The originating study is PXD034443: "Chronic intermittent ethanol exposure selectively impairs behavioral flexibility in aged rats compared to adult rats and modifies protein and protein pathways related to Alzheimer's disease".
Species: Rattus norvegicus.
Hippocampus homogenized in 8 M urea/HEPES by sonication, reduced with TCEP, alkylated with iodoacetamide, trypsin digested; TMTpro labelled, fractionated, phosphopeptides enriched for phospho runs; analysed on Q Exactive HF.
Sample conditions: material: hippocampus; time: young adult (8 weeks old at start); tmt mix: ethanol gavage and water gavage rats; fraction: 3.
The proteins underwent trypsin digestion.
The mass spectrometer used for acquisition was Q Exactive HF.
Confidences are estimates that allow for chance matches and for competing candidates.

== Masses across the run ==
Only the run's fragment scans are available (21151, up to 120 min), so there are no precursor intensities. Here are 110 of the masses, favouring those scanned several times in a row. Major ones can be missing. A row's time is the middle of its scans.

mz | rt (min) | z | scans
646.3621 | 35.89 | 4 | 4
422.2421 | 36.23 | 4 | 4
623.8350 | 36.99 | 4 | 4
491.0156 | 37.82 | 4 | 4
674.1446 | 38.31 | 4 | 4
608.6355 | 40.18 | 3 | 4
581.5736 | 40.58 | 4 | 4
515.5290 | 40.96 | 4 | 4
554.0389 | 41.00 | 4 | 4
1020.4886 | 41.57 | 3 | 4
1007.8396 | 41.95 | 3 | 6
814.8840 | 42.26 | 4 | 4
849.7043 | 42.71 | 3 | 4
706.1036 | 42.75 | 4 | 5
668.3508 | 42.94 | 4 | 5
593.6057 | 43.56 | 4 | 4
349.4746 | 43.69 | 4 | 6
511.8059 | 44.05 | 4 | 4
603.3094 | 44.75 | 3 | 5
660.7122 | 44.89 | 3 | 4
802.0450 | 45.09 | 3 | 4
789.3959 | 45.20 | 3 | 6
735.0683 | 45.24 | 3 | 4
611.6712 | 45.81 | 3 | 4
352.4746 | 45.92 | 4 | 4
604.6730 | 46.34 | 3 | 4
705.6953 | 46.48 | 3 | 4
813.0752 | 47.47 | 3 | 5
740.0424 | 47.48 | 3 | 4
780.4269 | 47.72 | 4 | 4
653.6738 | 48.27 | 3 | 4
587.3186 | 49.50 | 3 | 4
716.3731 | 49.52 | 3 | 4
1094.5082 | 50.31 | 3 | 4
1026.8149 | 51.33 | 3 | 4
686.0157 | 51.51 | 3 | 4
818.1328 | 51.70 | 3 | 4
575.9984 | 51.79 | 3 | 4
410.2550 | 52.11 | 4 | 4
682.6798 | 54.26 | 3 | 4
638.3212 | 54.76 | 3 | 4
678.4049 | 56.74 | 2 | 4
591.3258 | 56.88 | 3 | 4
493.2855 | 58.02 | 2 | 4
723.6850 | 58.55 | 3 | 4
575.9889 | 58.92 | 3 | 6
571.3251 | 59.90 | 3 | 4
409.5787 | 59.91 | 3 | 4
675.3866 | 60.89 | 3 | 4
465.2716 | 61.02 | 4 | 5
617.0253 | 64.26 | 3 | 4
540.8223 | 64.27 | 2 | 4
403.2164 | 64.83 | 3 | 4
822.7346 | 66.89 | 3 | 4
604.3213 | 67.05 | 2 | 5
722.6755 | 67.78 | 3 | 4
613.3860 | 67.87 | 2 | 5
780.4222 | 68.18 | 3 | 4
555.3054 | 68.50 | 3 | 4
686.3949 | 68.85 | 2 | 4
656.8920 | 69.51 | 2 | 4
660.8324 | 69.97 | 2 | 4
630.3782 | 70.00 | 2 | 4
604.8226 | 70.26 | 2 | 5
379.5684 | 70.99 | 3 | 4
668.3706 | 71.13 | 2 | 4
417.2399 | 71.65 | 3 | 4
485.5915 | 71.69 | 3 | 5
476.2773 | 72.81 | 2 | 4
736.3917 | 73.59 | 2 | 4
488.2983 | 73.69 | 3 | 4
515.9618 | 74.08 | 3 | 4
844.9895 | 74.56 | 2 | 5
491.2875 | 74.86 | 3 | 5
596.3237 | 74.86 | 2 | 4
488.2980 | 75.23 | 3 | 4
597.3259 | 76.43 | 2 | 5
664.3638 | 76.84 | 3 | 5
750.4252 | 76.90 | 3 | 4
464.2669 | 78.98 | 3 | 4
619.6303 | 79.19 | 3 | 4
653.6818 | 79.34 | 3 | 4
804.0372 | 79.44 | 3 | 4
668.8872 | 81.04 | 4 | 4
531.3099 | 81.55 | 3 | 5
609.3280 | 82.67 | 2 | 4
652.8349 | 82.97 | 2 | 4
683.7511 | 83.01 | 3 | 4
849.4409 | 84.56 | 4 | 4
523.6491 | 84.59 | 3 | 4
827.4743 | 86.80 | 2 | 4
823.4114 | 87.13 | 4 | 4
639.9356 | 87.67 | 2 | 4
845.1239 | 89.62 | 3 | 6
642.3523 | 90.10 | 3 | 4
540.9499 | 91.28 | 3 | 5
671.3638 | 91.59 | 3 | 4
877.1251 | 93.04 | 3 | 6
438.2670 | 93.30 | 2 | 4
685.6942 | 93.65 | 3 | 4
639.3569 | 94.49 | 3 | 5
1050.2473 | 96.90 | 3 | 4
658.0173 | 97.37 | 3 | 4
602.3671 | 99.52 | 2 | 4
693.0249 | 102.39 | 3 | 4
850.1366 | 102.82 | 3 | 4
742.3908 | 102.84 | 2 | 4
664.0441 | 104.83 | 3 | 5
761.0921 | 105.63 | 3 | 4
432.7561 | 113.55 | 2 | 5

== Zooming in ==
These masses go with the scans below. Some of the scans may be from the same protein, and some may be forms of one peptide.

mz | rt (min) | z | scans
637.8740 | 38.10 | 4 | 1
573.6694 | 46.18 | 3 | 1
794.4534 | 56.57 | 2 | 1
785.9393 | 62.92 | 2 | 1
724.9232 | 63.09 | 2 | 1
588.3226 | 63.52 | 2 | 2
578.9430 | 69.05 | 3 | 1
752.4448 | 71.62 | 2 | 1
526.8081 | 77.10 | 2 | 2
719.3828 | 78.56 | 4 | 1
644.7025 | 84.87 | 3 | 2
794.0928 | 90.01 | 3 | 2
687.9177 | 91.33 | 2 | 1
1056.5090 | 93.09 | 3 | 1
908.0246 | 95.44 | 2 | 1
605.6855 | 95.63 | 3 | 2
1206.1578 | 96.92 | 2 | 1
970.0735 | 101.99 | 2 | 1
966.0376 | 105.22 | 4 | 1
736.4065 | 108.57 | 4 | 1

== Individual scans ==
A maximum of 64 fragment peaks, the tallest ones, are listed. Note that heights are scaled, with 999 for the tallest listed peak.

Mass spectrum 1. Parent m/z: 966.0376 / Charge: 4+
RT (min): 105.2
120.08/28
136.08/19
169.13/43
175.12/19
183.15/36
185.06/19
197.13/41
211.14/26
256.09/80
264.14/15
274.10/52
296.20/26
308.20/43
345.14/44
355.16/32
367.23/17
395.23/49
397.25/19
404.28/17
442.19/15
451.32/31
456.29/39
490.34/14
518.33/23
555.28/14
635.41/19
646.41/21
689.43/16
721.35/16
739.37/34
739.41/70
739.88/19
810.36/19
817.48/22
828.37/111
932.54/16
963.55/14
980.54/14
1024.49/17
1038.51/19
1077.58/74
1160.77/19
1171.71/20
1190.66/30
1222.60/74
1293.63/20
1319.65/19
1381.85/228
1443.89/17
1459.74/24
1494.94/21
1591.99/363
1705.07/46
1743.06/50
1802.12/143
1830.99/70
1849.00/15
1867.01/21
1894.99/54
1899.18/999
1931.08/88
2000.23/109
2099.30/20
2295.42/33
Assigned peaks: 175.12: y1 +R, 456.29: y4 +PAL, 739.41: y7 +PGE, 1171.71: y8 +K[TMTpro], 1381.85: y10 +PL, 1494.94: y11 +L, 1591.99: y12 +P, 1705.07: y13 +L, 1802.12: y14 +P, 1899.18: y15 +P, 2000.23: y16 +T, 2099.30: y17 +V, 2295.42: y19 +PV, 274.10: b3 +DSA, 345.14: b4 +A, 442.19: b5 +P, 739.37: b8 +SPI, 1293.63: b14, 185.06: b2-H2O, 256.09: b3-H2O, 721.35: b8-H2O, 1931.08: precursor^2, 169.13: PV-CO internal, 183.15: PI-CO internal, 197.13: PV internal, 211.14: PI internal, 296.20: PVV internal, 308.20: PIP internal, 355.16: PAAD internal, 395.23: PSPI internal, 397.25: PVVT internal, 518.33: PPLPL internal, 555.28: PAADSL internal
Proposed peptides:
  DSAAPSPIPAADSLSADPVVTPPLPLPLK[TMTpro]PGEPALR 99%
From: peptidylprolyl isomerase (Fkbp15, A0A8I6A7U0)

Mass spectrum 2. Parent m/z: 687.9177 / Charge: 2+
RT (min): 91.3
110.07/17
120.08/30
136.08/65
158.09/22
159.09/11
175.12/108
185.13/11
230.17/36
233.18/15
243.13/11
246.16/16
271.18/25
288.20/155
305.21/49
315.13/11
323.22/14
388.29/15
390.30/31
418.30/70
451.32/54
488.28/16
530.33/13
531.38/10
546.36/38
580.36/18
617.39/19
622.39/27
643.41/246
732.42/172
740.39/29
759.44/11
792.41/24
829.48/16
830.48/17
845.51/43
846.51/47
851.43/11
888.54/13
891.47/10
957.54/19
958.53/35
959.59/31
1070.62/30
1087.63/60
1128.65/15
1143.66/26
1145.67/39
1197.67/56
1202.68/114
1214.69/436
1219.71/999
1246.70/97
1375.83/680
Assigned peaks: 175.12: y1 +R, 288.20: y2 +L, 530.33: y4 +LE, 643.41: y5 +L, 829.48: y7 +AD, 957.54: y8 +Q, 418.30: b1 +[TMTpro]-L, 546.36: b2 +Q, 617.39: b3 +A, 732.42: b4 +D, 845.51: b5 +L, 1087.63: b7 +LE, 158.09: y1-NH3, 271.18: y2-NH3, 390.30: a1, 315.13: QAD internal, 305.21: cleaved tag
Proposed peptides:
  [TMTpro]-LQADLLELR 99%
From: peptidylprolyl isomerase (Fkbp15, A0A8I6A7U0)

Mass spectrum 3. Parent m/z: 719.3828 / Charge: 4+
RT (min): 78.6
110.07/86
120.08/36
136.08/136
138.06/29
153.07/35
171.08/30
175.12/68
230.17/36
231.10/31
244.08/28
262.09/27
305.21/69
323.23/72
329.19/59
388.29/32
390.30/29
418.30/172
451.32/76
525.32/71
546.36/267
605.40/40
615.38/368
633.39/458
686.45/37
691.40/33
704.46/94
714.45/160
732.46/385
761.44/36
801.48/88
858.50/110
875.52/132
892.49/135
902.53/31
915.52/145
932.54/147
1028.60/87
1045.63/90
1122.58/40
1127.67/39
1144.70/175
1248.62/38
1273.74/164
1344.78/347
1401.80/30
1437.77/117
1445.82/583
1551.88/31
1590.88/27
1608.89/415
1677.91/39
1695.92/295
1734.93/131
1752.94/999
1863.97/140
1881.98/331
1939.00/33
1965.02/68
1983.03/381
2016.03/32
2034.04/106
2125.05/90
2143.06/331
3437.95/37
Assigned peaks: 175.12: y1 +R, 329.19: y3 +PG, 525.32: y5 +PV, 875.52: y8 +PPR, 932.54: y9 +G, 1045.63: y10 +L, 1144.70: y11 +V, 1273.74: y12 +E, 1344.78: y13 +A, 1445.82: y14 +T, 1608.89: y15 +Y, 1695.92: y16 +S, 1752.94: y17 +G, 1881.98: y18 +E, 1983.03: y19 +T, 2143.06: y20 +C[Carbamidomethyl], 418.30: b1 +[TMTpro]-L, 546.36: b2 +Q, 633.39: b3 +S, 732.46: b4 +V, 892.49: b5 +C[Carbamidomethyl], 1122.58: b7 +TE, 761.44: y7-NH3, 858.50: y8-NH3, 915.52: y9-NH3, 1028.60: y10-NH3, 1127.67: y11-NH3, 1590.88: y15-H2O, 1677.91: y16-H2O, 1734.93: y17-H2O, 1863.97: y18-H2O, 1965.02: y19-H2O, 2125.05: y20-H2O, 615.38: b3-H2O, 714.45: b4-H2O, 1248.62: b9-H2O, 390.30: a1, 605.40: a3, 704.46: a4, 231.10: TE internal, 244.08: C[Carbamidomethyl]T-H2O internal, 262.09: C[Carbamidomethyl]T internal, 136.08: imm. Y, 305.21: cleaved tag
Proposed peptides:
  [TMTpro]-LQSVC[Carbamidomethyl]TEGSYTAEVLGPPRPVPGR 99%
From: Extracellular leucine-rich repeat and fibronectin type III domain containing 1 (Elfn1, D3ZZ44)

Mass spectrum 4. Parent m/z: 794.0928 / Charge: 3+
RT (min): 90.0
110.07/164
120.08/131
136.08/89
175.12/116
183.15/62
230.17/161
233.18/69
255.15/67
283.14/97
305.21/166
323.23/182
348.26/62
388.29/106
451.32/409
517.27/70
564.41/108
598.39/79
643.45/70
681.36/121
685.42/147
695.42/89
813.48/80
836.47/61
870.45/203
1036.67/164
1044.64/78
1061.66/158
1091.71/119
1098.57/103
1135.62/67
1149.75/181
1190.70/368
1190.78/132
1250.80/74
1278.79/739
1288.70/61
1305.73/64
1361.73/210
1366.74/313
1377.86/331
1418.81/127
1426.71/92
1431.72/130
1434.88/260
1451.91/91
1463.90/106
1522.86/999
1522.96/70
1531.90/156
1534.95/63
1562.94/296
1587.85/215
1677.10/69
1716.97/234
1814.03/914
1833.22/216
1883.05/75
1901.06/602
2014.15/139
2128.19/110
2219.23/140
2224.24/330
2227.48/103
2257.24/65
Assigned peaks: 451.32: y1 +K[TMTpro], 598.39: y2 +F, 685.42: y3 +S, 813.48: y4 +Q, 870.45: b5, 1098.57: b7 +LD, 120.08: imm. F, 136.08: imm. Y, 305.21: cleaved tag
Proposed peptides:
  [TMTpro]-SYSLDLDNQNLQSFK[TMTpro] 90%
From: Synaptotagmin-like protein 5 (Sytl5, Q812E4)

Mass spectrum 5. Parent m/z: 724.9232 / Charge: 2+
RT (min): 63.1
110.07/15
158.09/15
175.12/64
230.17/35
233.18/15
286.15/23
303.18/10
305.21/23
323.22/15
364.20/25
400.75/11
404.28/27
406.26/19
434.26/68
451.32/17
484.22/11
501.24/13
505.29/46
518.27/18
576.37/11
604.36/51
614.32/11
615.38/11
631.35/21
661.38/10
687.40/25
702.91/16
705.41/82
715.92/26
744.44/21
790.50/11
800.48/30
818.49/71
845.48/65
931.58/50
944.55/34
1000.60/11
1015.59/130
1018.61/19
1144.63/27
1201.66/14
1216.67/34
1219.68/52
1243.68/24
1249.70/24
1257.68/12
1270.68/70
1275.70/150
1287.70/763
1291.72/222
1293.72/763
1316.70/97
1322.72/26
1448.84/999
Assigned peaks: 175.12: y1 +R, 303.18: y2 +Q, 518.27: y4 +SQ, 631.35: y5 +L, 744.44: y6 +I, 845.48: y7 +T, 944.55: y8 +V, 1015.59: y9 +A, 434.26: b1 +[TMTpro]-E, 505.29: b2 +A, 604.36: b3 +V, 705.41: b4 +T, 818.49: b5 +I, 931.58: b6 +L, 1018.61: b7 +S, 158.09: y1-NH3, 286.15: y2-NH3, 501.24: y4-NH3, 614.32: y5-NH3, 687.40: b4-H2O, 800.48: b5-H2O, 1000.60: b7-H2O, 406.26: a1, 576.37: a3, 790.50: a5, 715.92: precursor-H2O^2, 1448.84: precursor, 305.21: cleaved tag
Proposed peptides:
  [TMTpro]-EAVTILSQQR 99%
From: Golgi-associated PDZ and coiled-coil motif-containing protein (Gopc, A0A8I5ZTW6)

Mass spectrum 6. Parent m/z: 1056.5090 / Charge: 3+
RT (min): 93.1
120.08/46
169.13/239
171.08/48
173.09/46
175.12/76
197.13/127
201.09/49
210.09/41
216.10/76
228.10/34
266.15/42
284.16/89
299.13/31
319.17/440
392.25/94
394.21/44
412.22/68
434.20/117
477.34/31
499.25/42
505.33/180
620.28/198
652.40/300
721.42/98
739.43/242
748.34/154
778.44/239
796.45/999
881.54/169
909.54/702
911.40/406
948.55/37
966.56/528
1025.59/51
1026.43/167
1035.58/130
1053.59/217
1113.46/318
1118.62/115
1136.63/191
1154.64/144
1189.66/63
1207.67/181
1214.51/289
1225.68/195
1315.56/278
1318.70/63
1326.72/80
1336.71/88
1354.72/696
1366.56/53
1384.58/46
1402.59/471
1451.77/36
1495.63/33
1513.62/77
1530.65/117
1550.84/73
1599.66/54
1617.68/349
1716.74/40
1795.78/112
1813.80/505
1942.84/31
Assigned peaks: 175.12: y1 +R, 319.17: y3 +GS, 434.20: y4 +D, 620.28: y5 +W, 748.34: y6 +Q, 911.40: y7 +Y, 1026.43: y8 +D, 1113.46: y9 +S, 1214.51: y10 +T, 1315.56: y11 +T, 1402.59: y12 +S, 1530.65: y13 +Q, 1617.68: y14 +S, 1716.74: y15 +V, 1813.80: y16 +P, 1942.84: y17 +E, 392.25: b1 +[TMTpro]-S, 505.33: b2 +I, 652.40: b3 +F, 739.43: b4 +S, 796.45: b5 +G, 909.54: b6 +I, 966.56: b7 +G, 1053.59: b8 +S, 1154.64: b9 +T, 1225.68: b10 +A, 1354.72: b11 +E, 1451.77: b12 +P, 1550.84: b13 +V, 1384.58: y12-H2O, 1513.62: y13-NH3, 1599.66: y14-H2O, 1795.78: y16-H2O, 721.42: b4-H2O, 778.44: b5-H2O, 948.55: b7-H2O, 1035.58: b8-H2O, 1136.63: b9-H2O, 1207.67: b10-H2O, 1336.71: b11-H2O, 477.34: a2, 881.54: a6, 1025.59: a8, 1326.72: a11, 169.13: PV-CO internal, 173.09: TA internal, 197.13: PV internal, 201.09: AE internal, 216.10: SQ internal, 266.15: PVS-H2O internal, 284.16: PVS internal, 412.22: PVSQ internal, 499.25: PVSQS internal, 120.08: imm. F
Proposed peptides:
  [TMTpro]-SIFSGIGSTAEPVSQSTTSDYQWDGSR 99%
From: Protein LYRIC (Mtdh, Q9Z1W6)

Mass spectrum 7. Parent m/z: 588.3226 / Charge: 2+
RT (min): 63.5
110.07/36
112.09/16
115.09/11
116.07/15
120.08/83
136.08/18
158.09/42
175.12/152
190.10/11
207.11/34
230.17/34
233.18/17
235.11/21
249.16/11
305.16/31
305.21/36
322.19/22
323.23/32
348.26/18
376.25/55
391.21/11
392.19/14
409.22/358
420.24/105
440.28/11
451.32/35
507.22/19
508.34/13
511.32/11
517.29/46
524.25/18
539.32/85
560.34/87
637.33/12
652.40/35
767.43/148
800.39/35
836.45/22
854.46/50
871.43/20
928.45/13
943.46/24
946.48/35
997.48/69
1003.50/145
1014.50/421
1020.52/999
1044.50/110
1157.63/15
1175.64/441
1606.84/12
Assigned peaks: 175.12: y1 +R, 322.19: y2 +F, 409.22: y3 +S, 524.25: y4 +D, 637.33: y5 +I, 800.39: y6 +Y, 376.25: b1 +[TMTpro]-A, 539.32: b2 +Y, 652.40: b3 +I, 767.43: b4 +D, 854.46: b5 +S, 158.09: y1-NH3, 305.16: y2-NH3, 391.21: y3-H2O, 392.19: y3-NH3, 507.22: y4-NH3, 836.45: b5-H2O, 348.26: a1, 511.32: a2, 1175.64: precursor, 112.09: imm. R-NH3, 120.08: imm. F, 136.08: imm. Y, 305.21: cleaved tag
Proposed peptides:
  [TMTpro]-AYIDSFR 99%
From: Aspartate--tRNA ligase, cytoplasmic (Dars1, P15178)

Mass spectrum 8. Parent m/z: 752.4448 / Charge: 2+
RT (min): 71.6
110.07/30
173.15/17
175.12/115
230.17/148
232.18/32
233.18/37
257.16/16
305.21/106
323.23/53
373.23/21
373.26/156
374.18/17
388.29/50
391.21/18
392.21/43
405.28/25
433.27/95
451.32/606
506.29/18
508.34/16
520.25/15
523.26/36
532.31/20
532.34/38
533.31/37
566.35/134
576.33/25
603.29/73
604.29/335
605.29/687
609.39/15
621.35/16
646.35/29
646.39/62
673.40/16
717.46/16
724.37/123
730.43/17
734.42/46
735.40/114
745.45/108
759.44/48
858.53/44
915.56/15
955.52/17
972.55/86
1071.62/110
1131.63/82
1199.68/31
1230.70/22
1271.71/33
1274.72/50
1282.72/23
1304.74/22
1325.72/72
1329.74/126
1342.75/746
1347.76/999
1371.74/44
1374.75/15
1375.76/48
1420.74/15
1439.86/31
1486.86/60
Assigned peaks: 175.12: y1 +R, 373.26: y3 +VV, 646.35: y6 +GTD, 759.44: y7 +L, 972.55: y9 +NV, 1071.62: y10 +V, 433.27: b1 +[TMTpro]-Q, 532.34: b2 +V, 646.39: b3 +N, 745.45: b4 +V, 858.53: b5 +L, 915.56: b6 +G, 1131.63: b8 +TD, 1230.70: b9 +V, 257.16: y2-NH3, 955.52: y9-NH3, 405.28: a1, 717.46: a4, 305.21: cleaved tag
Proposed peptides:
  [TMTpro]-QVNVLGTDVVR 99%
From: Synaptotagmin-like protein 5 (Sytl5, Q812E4)

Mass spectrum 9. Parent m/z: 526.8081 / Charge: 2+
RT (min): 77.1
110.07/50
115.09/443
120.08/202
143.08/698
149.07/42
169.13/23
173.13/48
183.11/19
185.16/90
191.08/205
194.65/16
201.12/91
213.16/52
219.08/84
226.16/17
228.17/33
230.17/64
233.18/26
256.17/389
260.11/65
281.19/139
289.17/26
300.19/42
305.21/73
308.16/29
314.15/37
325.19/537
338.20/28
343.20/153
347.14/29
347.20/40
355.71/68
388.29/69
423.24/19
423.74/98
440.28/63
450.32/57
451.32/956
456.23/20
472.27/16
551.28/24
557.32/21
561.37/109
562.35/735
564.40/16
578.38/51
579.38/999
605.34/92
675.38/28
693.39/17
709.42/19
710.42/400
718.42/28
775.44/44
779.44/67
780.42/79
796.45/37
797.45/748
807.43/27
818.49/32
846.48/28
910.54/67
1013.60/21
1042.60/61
Assigned peaks: none made
Proposed peptides: no reliable match

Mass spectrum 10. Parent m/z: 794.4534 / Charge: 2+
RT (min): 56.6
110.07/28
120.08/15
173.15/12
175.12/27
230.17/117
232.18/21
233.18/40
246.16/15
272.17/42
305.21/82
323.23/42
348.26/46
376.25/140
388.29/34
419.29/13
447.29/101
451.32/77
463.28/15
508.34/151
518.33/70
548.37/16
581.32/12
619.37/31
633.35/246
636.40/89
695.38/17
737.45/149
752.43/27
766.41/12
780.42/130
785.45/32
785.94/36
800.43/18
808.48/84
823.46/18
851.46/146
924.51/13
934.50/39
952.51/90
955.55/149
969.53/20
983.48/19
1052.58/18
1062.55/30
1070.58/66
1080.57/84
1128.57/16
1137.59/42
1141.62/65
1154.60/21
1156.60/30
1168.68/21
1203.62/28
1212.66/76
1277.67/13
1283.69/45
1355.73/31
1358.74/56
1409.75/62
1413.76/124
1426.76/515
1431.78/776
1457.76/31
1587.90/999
Assigned peaks: 451.32: y1 +K[TMTpro], 508.34: y2 +G, 636.40: y3 +Q, 737.45: y4 +T, 808.48: y5 +A, 955.55: y6 +F, 1070.58: y7 +D, 1141.62: y8 +A, 1212.66: y9 +A, 376.25: b1 +[TMTpro]-A, 447.29: b2 +A, 518.33: b3 +A, 633.35: b4 +D, 780.42: b5 +F, 851.46: b6 +A, 952.51: b7 +T, 1080.57: b8 +Q, 1137.59: b9 +G, 619.37: y3-NH3, 1052.58: y7-H2O, 934.50: b7-H2O, 1062.55: b8-H2O, 348.26: a1, 419.29: a2, 752.43: a5, 823.46: a6, 924.51: a7, 785.45: precursor-H2O^2, 785.94: precursor-NH3^2, 1587.90: precursor, 120.08: imm. F, 305.21: cleaved tag
Proposed peptides:
  [TMTpro]-AAADFATQGK[TMTpro] 99%
From: [F-actin]-monooxygenase MICAL1 (Mical1, D3ZBP4)

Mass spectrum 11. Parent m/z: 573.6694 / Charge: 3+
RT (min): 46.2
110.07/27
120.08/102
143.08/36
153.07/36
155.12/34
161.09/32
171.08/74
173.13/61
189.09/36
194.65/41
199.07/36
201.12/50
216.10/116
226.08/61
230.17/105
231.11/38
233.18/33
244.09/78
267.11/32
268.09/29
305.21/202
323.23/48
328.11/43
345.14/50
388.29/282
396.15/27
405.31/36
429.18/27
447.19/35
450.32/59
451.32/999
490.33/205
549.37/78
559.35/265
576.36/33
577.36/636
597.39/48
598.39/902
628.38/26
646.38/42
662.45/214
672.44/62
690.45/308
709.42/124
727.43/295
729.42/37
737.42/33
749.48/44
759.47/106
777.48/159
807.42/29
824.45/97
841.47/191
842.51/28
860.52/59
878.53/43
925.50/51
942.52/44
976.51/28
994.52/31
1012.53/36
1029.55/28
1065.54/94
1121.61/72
Assigned peaks: 451.32: y1 +K[TMTpro], 598.39: y2 +F, 727.43: y3 +E, 841.47: y4 +N, 942.52: y5 +T, 1029.55: y6 +S, 490.33: b2 +K[TMTpro]G, 577.36: b3 +S, 690.45: b4 +L, 777.48: b5 +S, 878.53: b6 +T, 1121.61: b8 +NE, 709.42: y3-H2O, 824.45: y4-NH3, 925.50: y5-NH3, 1012.53: y6-NH3, 559.35: b3-H2O, 672.44: b4-H2O, 759.47: b5-H2O, 860.52: b6-H2O, 405.31: a1, 549.37: a3, 662.45: a4, 749.48: a5, 161.09: ST-CO internal, 171.08: ST-H2O internal, 173.13: SL-CO internal, 189.09: ST internal, 201.12: SL internal, 216.10: TN internal, 226.08: NE-H2O internal, 244.09: NE internal, 345.14: TNE internal, 120.08: imm. F, 305.21: cleaved tag
Proposed peptides:
  K[TMTpro]GSLSTNEFK[TMTpro] 90%
  [TMTpro]-KGSLSTNEFK[TMTpro] 10%
From: S100 calcium binding protein A13 (S100a13, A0ABK0L907)

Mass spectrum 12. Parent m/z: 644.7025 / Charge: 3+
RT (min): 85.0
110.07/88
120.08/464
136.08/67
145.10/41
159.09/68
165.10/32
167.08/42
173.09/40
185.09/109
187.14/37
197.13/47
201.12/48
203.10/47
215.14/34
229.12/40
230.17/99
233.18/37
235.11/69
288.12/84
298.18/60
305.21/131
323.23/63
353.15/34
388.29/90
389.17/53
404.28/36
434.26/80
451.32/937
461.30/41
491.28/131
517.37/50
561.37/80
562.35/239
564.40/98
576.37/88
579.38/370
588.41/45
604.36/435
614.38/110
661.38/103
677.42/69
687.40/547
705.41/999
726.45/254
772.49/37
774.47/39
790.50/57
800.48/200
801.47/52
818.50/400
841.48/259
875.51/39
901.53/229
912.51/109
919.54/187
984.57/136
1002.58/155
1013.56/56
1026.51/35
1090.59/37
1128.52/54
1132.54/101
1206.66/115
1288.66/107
Assigned peaks: 451.32: y1 +K[TMTpro], 579.38: y2 +Q, 726.45: y3 +F, 841.48: y4 +D, 912.51: y5 +A, 1013.56: y6 +T, 434.26: b1 +[TMTpro]-E, 491.28: b2 +G, 604.36: b3 +L, 705.41: b4 +T, 818.50: b5 +L, 919.54: b6 +T, 1206.66: b9 +TAD, 561.37: y2-H2O, 562.35: y2-NH3, 687.40: b4-H2O, 800.48: b5-H2O, 901.53: b6-H2O, 1002.58: b7-H2O, 576.37: a3, 677.42: a4, 790.50: a5, 145.10: TA-CO internal, 173.09: TA internal, 185.09: TT-H2O internal, 187.14: LT-CO internal, 197.13: LT-H2O internal, 203.10: TT internal, 215.14: LT internal, 288.12: TAD internal, 389.17: TTAD internal, 120.08: imm. F, 305.21: cleaved tag
Proposed peptides:
  [TMTpro]-EGLTLTTADFQK[TMTpro] 99%
From: Peroxisomal ATPase PEX1 (Pex1, D3ZZB2)

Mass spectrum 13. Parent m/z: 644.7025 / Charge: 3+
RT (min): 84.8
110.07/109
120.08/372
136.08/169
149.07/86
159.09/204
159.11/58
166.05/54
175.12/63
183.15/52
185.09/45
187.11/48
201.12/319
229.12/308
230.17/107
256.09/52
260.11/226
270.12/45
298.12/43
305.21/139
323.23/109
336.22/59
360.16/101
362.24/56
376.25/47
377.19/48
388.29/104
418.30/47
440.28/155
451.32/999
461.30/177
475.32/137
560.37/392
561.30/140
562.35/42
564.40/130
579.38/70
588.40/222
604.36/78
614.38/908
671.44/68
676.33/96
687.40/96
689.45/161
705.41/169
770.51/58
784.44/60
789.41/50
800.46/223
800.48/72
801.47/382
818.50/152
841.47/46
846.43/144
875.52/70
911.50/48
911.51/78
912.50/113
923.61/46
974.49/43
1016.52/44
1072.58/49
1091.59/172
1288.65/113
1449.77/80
The same precursor as scan 12 and at about the same time. Shared peaks include that scan's b3, b4, b5, y1, y2 and y4.
Assigned peaks: 451.32: y1 +K[TMTpro], 579.38: y2 +Q, 841.47: y4 +DF, 604.36: b3 +[TMTpro]-EGL, 705.41: b4 +T, 818.50: b5 +L, 562.35: y2-NH3, 687.40: b4-H2O, 800.48: b5-H2O, 120.08: imm. F, 305.21: cleaved tag
Proposed peptides:
  [TMTpro]-EGLTLTTADFQK[TMTpro] 99%
From: Peroxisomal ATPase PEX1 (Pex1, D3ZZB2)

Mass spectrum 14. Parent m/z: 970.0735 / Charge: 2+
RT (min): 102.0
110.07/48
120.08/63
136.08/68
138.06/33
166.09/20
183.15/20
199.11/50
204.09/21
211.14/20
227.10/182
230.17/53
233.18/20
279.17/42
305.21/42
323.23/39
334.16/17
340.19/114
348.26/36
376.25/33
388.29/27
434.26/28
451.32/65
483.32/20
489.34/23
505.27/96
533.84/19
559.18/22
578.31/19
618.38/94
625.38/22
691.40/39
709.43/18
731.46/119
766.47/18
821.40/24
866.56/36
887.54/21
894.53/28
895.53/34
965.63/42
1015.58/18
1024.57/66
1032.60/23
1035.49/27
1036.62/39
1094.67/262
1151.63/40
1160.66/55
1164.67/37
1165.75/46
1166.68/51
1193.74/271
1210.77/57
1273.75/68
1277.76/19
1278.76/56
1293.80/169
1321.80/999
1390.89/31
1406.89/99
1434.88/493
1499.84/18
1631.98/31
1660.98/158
Assigned peaks: 166.09: y1 +F, 279.17: y2 +L, 505.27: y4 +PE, 434.26: b1 +[TMTpro]-E, 866.56: b2 +K[TMTpro], 965.63: b3 +V, 1094.67: b4 +E, 1193.74: b5 +V, 1321.80: b6 +Q, 1434.88: b7 +L, 766.47: b8^2 +P, 1660.98: b9 +E, 887.54: b10^2 +L, 709.43: b7-NH3^2, 1165.75: a5, 1293.80: a6, 1406.89: a7, 183.15: LP-CO internal, 199.11: PE-CO internal, 211.14: LP internal, 227.10: PE internal, 340.19: LPE internal, 120.08: imm. F, 305.21: cleaved tag
Proposed peptides:
  [TMTpro]-EK[TMTpro]VEVQLPELF 99%
From: Voltage-gated potassium channel subunit beta-2 (Kcnab2, P62483)

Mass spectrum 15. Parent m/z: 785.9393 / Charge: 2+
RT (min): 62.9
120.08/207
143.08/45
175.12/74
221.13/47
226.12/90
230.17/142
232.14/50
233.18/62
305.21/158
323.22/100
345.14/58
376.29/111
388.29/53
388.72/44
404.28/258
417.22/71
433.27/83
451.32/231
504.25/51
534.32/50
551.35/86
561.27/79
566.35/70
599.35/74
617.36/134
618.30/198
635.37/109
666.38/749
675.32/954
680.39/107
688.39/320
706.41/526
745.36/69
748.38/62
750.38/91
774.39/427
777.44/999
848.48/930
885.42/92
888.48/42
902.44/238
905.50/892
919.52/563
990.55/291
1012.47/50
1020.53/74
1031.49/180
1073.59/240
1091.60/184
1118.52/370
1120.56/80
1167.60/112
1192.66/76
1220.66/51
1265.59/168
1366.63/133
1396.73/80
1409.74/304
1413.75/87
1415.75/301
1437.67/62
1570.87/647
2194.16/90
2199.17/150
Assigned peaks: 451.32: y1 +K[TMTpro], 566.35: y2 +D, 680.39: y3 +N, 905.50: y5 +PQ, 1020.53: y6 +D, 1167.60: y7 +F, 404.28: b1 +[TMTpro]-V, 551.35: b2 +F, 666.38: b3 +D, 1120.56: b7, 888.48: y5-NH3, 376.29: a1, 1570.87: precursor, 120.08: imm. F, 305.21: cleaved tag
Proposed peptides:
  [TMTpro]-VFDPQNDK[TMTpro] 99%
From: Actin-related protein 2/3 complex subunit 3 (Arpc3, A0A9K3Y7C4)

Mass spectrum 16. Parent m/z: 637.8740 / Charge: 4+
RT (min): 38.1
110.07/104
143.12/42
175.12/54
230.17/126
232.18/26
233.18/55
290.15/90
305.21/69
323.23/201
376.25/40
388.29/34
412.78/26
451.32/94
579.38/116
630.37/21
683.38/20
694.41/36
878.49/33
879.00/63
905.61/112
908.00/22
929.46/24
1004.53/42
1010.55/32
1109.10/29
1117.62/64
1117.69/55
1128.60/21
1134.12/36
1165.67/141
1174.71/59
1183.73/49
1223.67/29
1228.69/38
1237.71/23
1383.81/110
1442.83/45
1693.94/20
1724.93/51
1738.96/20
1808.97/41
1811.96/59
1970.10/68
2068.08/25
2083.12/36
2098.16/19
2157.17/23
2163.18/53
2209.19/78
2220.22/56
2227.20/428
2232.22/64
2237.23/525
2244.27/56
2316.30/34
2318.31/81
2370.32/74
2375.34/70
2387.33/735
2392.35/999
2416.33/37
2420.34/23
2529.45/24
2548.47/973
Assigned peaks: 451.32: y1 +K[TMTpro], 579.38: y3 +GA, 694.41: y4 +D, 1183.73: y6 +GK[TMTpro], 1383.81: y8 +AE, 1724.93: y11 +PEN[Deamidated], 1811.96: y12 +S, 412.78: b2^2 +[TMTpro]-K[TMTpro]S, 1165.67: b5 +PEN[Deamidated], 683.38: b7^2 +AE, 1970.10: b10 +GK[TMTpro]D, 2098.16: b12 +GA, 2548.47: precursor, 305.21: cleaved tag
Proposed peptides:
  [TMTpro]-K[TMTpro]SPEN[Deamidated]AEGK[TMTpro]DGAK[TMTpro] 80%
  something else 20%
From: High mobility group nucleosome-binding domain-containing protein 3 (Hmgn3, Q66H40), if the peptide is right

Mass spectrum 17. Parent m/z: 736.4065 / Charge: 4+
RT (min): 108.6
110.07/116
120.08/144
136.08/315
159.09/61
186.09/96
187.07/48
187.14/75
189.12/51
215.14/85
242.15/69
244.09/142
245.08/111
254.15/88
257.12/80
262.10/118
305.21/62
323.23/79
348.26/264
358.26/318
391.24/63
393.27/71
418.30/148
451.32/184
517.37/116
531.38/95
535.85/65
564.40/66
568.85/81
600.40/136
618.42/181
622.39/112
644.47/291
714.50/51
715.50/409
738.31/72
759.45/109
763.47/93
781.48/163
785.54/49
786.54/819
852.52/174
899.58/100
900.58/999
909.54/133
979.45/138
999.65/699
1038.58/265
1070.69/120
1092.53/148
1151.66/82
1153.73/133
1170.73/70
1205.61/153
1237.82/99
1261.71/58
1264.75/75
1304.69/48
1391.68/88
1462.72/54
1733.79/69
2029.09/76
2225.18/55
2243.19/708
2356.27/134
Assigned peaks: 262.10: y2 +QD, 418.30: b1 +[TMTpro]-I, 517.37: b2 +V, 618.42: b3 +T, 781.48: b4 +Y, 852.52: b5 +A, 909.54: b6 +G, 1038.58: b7 +E, 1151.66: b8 +L, 1264.75: b9 +L, 2029.09: b16, 2243.19: b18 +VD, 2356.27: b19 +I, 244.09: y2-H2O, 245.08: y2-NH3, 600.40: b3-H2O, 763.47: b4-H2O, 2225.18: b18-H2O, 110.07: imm. H, 136.08: imm. Y, 305.21: cleaved tag
Proposed peptides:
  [TMTpro]-IVTYAGELLLQGVHDDVDIVLLQD 99%
From: Costars family protein ABRACL (Abracl, A6JP92)

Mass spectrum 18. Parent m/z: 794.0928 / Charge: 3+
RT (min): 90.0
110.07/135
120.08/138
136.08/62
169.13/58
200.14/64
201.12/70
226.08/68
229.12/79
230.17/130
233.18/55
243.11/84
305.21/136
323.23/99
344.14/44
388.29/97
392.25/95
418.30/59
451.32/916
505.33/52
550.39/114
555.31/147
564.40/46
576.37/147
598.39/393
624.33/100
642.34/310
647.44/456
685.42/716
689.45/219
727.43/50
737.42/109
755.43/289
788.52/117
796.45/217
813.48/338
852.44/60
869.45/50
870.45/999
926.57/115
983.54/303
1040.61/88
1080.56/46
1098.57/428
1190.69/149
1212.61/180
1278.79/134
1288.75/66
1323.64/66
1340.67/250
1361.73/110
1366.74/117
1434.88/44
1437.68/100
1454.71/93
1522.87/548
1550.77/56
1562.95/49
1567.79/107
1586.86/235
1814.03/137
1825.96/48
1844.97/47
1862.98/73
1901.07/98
The same precursor as scan 4 and at about the same time. The peaks in common include that scan's b5, b7, y1, y2, y3 and y4.
Assigned peaks: 451.32: y1 +K[TMTpro], 598.39: y2 +F, 685.42: y3 +S, 813.48: y4 +Q, 926.57: y5 +L, 1040.61: y6 +N, 1825.96: y13, 392.25: b1 +[TMTpro]-S, 555.31: b2 +Y, 642.34: b3 +S, 755.43: b4 +L, 870.45: b5 +D, 983.54: b6 +L, 1098.57: b7 +D, 1212.61: b8 +N, 1340.67: b9 +Q, 1454.71: b10 +N, 1567.79: b11 +L, 796.45: y4-NH3, 624.33: b3-H2O, 737.42: b4-H2O, 852.44: b5-H2O, 1080.56: b7-H2O, 1323.64: b9-NH3, 1437.68: b10-NH3, 1550.77: b11-NH3, 727.43: a4, 201.12: SL internal, 229.12: LD internal, 243.11: NQ internal, 344.14: DLD internal, 120.08: imm. F, 136.08: imm. Y, 305.21: cleaved tag
Proposed peptides:
  [TMTpro]-SYSLDLDNQNLQSFK[TMTpro] 99%
From: Synaptotagmin-like protein 5 (Sytl5, Q812E4)

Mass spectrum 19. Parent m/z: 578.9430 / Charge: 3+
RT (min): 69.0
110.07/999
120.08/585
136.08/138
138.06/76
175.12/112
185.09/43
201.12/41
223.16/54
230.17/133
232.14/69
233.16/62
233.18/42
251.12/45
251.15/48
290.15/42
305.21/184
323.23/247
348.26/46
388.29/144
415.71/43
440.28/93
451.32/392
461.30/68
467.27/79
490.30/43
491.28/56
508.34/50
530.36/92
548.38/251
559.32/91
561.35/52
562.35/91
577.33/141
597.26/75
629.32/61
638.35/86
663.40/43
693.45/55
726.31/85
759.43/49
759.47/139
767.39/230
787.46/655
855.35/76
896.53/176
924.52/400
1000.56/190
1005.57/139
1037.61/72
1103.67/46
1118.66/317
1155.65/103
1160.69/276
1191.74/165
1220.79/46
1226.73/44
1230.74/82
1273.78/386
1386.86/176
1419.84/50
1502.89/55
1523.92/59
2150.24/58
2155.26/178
Assigned peaks: 175.12: y1 +R, 232.14: y2 +G, 597.26: y5 +SYD, 726.31: y6 +E, 855.35: y7 +E, 491.28: b2 +[TMTpro]-GE, 638.35: b3 +F, 767.39: b4 +E, 120.08: imm. F, 136.08: imm. Y, 305.21: cleaved tag
Proposed peptides:
  [TMTpro]-GEFELEESYDGR 99%
From: peptidylprolyl isomerase (Fkbp15, A0A8I6A7U0)

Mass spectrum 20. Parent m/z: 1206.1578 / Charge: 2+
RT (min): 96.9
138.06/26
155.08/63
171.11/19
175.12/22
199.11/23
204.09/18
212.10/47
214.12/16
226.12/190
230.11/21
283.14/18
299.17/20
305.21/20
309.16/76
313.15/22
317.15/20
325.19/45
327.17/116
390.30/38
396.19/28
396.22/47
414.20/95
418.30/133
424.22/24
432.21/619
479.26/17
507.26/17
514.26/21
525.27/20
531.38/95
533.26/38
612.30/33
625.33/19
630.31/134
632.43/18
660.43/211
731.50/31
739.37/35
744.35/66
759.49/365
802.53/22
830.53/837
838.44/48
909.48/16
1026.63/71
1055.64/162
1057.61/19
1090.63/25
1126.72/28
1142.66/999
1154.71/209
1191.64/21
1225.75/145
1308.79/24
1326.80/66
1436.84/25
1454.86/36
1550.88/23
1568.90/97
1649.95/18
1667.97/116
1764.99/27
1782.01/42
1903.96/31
Assigned peaks: 432.21: y5, 533.26: y6 +T, 630.31: y7 +P, 744.35: y8 +N, 418.30: b1 +[TMTpro]-I, 531.38: b2 +I, 660.43: b3 +E, 759.49: b4 +V, 830.53: b5 +A, 1055.64: b7 +PQ, 1154.71: b8 +V, 1225.75: b9 +A, 1326.80: b10 +T, 1454.86: b11 +Q, 1568.90: b12 +N, 1667.97: b13 +V, 1782.01: b14 +N, 317.15: y4-H2O, 414.20: y5-H2O, 612.30: y7-H2O, 1308.79: b10-H2O, 1436.84: b11-H2O, 1550.88: b12-H2O, 1649.95: b13-H2O, 1764.99: b14-NH3, 390.30: a1, 632.43: a3, 731.50: a4, 802.53: a5, 1126.72: a8, 155.08: PG internal, 171.11: VA internal, 199.11: PT internal, 212.10: NP internal, 214.12: NV internal, 226.12: PQ internal, 230.11: TQ internal, 299.17: QVA internal, 313.15: NPT internal, 325.19: PQV internal, 327.17: TPGA internal, 396.22: VAPQ internal, 424.22: PTPGA internal, 525.27: PTPGAT internal, 625.33: PQVATQ internal, 305.21: cleaved tag
Proposed peptides:
  [TMTpro]-IIEVAPQVATQNVNPTPGATS 99%
From: Selenide, water dikinase 1 (Sephs1, A6JLZ9)

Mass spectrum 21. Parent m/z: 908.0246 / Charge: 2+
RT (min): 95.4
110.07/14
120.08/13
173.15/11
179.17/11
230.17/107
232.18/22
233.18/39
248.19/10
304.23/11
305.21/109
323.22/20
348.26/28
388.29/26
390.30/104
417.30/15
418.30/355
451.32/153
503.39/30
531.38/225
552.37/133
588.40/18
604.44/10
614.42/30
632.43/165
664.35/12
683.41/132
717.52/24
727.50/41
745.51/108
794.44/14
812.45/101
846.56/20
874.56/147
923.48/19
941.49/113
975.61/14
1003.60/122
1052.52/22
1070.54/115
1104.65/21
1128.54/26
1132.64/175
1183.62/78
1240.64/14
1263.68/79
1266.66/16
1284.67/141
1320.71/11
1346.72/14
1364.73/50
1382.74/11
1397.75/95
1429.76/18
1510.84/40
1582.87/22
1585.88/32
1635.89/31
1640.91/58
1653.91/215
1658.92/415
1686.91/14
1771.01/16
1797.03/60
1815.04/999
Assigned peaks: 451.32: y1 +K[TMTpro], 552.37: y2 +T, 683.41: y3 +M, 812.45: y4 +E, 941.49: y5 +E, 1070.54: y6 +E, 1183.62: y7 +L, 1284.67: y8 +T, 1397.75: y9 +I, 418.30: b1 +[TMTpro]-L, 531.38: b2 +I, 632.43: b3 +T, 745.51: b4 +L, 874.56: b5 +E, 1003.60: b6 +E, 1132.64: b7 +E, 1263.68: b8 +M, 1364.73: b9 +T, 794.44: y4-H2O, 923.48: y5-H2O, 1052.52: y6-H2O, 1266.66: y8-H2O, 614.42: b3-H2O, 727.50: b4-H2O, 1346.72: b9-H2O, 390.30: a1, 503.39: a2, 604.44: a3, 717.52: a4, 846.56: a5, 975.61: a6, 1104.65: a7, 1815.04: precursor, 305.21: cleaved tag
Proposed peptides:
  [TMTpro]-LITLEEEMTK[TMTpro] 99%
From: Protein disulfide-isomerase (P4hb, P04785)

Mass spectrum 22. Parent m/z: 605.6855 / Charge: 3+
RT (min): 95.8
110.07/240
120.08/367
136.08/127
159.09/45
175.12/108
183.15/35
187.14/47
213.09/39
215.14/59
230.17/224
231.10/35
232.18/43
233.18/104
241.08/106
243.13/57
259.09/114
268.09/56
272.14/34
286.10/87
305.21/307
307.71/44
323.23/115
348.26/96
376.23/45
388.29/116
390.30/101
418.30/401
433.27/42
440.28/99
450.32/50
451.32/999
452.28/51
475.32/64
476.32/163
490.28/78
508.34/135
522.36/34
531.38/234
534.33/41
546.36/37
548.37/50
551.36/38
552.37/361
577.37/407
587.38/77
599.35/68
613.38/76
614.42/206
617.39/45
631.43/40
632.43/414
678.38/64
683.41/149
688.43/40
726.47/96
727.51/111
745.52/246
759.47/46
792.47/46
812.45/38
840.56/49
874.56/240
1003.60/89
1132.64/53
The same neutral mass as scan 21, in a different charge state and at about the same time. Shared peaks include scan 21's b4, b5, b6, b7, y1, y2, y3 and y4.
Assigned peaks: 451.32: y1 +K[TMTpro], 552.37: y2 +T, 683.41: y3 +M, 812.45: y4 +E, 418.30: b1 +[TMTpro]-L, 531.38: b2 +I, 632.43: b3 +T, 745.52: b4 +L, 874.56: b5 +E, 1003.60: b6 +E, 1132.64: b7 +E, 614.42: b3-H2O, 727.51: b4-H2O, 390.30: a1, 187.14: IT-CO internal, 215.14: IT internal, 231.10: EE-CO internal, 241.08: EE-H2O internal, 243.13: LE internal, 259.09: EE internal, 305.21: cleaved tag
Proposed peptides:
  [TMTpro]-LITLEEEMTK[TMTpro] 99%
From: Protein disulfide-isomerase (P4hb, P04785)

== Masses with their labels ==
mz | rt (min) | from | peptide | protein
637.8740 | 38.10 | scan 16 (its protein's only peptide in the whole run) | [TMTpro]-K[TMTpro]SPEN[Deamidated]AEGK[TMTpro]DGAK[TMTpro] (uncertain) | Hmgn3, if the peptide is right (rests on one peptide)
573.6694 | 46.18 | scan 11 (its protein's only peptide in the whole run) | K[TMTpro]GSLSTNEFK[TMTpro] (site uncertain) | S100a13 (rests on one peptide)
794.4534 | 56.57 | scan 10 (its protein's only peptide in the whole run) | [TMTpro]-AAADFATQGK[TMTpro] | Mical1 (rests on one peptide)
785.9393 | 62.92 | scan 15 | [TMTpro]-VFDPQNDK[TMTpro] | Arpc3
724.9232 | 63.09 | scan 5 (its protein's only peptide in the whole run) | [TMTpro]-EAVTILSQQR | Gopc (rests on one peptide)
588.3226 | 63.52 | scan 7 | [TMTpro]-AYIDSFR | Dars1
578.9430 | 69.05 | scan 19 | [TMTpro]-GEFELEESYDGR | Fkbp15
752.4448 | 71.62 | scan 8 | [TMTpro]-QVNVLGTDVVR | Sytl5
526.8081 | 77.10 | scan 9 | not assigned | -
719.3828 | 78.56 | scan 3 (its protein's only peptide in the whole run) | [TMTpro]-LQSVC[Carbamidomethyl]TEGSYTAEVLGPPRPVPGR | Elfn1 (rests on one peptide)
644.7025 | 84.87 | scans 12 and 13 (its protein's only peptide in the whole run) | [TMTpro]-EGLTLTTADFQK[TMTpro] | Pex1 (rests on one peptide)
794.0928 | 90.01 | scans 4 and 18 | [TMTpro]-SYSLDLDNQNLQSFK[TMTpro] | Sytl5
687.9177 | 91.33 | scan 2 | [TMTpro]-LQADLLELR | Fkbp15
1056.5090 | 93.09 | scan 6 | [TMTpro]-SIFSGIGSTAEPVSQSTTSDYQWDGSR | Mtdh
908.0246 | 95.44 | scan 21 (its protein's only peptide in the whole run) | [TMTpro]-LITLEEEMTK[TMTpro] | P4hb (rests on one peptide)
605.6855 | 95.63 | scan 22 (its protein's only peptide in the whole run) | [TMTpro]-LITLEEEMTK[TMTpro] | P4hb (rests on one peptide)
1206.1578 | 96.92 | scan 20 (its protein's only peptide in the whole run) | [TMTpro]-IIEVAPQVATQNVNPTPGATS | Sephs1 (rests on one peptide)
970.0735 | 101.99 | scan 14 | [TMTpro]-EK[TMTpro]VEVQLPELF | Kcnab2
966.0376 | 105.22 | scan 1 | DSAAPSPIPAADSLSADPVVTPPLPLPLK[TMTpro]PGEPALR | Fkbp15
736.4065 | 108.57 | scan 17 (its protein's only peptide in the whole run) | [TMTpro]-IVTYAGELLLQGVHDDVDIVLLQD | Abracl (rests on one peptide)

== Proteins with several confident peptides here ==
- Scans 1, 2 and 19: 3 peptides of peptidylprolyl isomerase (Fkbp15, A0A8I6A7U0). These scans cover residues 306-341, 690-698 and 898-909 of its 1215 residues.
- Scans 4, 8 and 18: 2 peptides of Synaptotagmin-like protein 5 (Sytl5, Q812E4). These scans cover residues 130-140 and 209-223 of its 753 residues.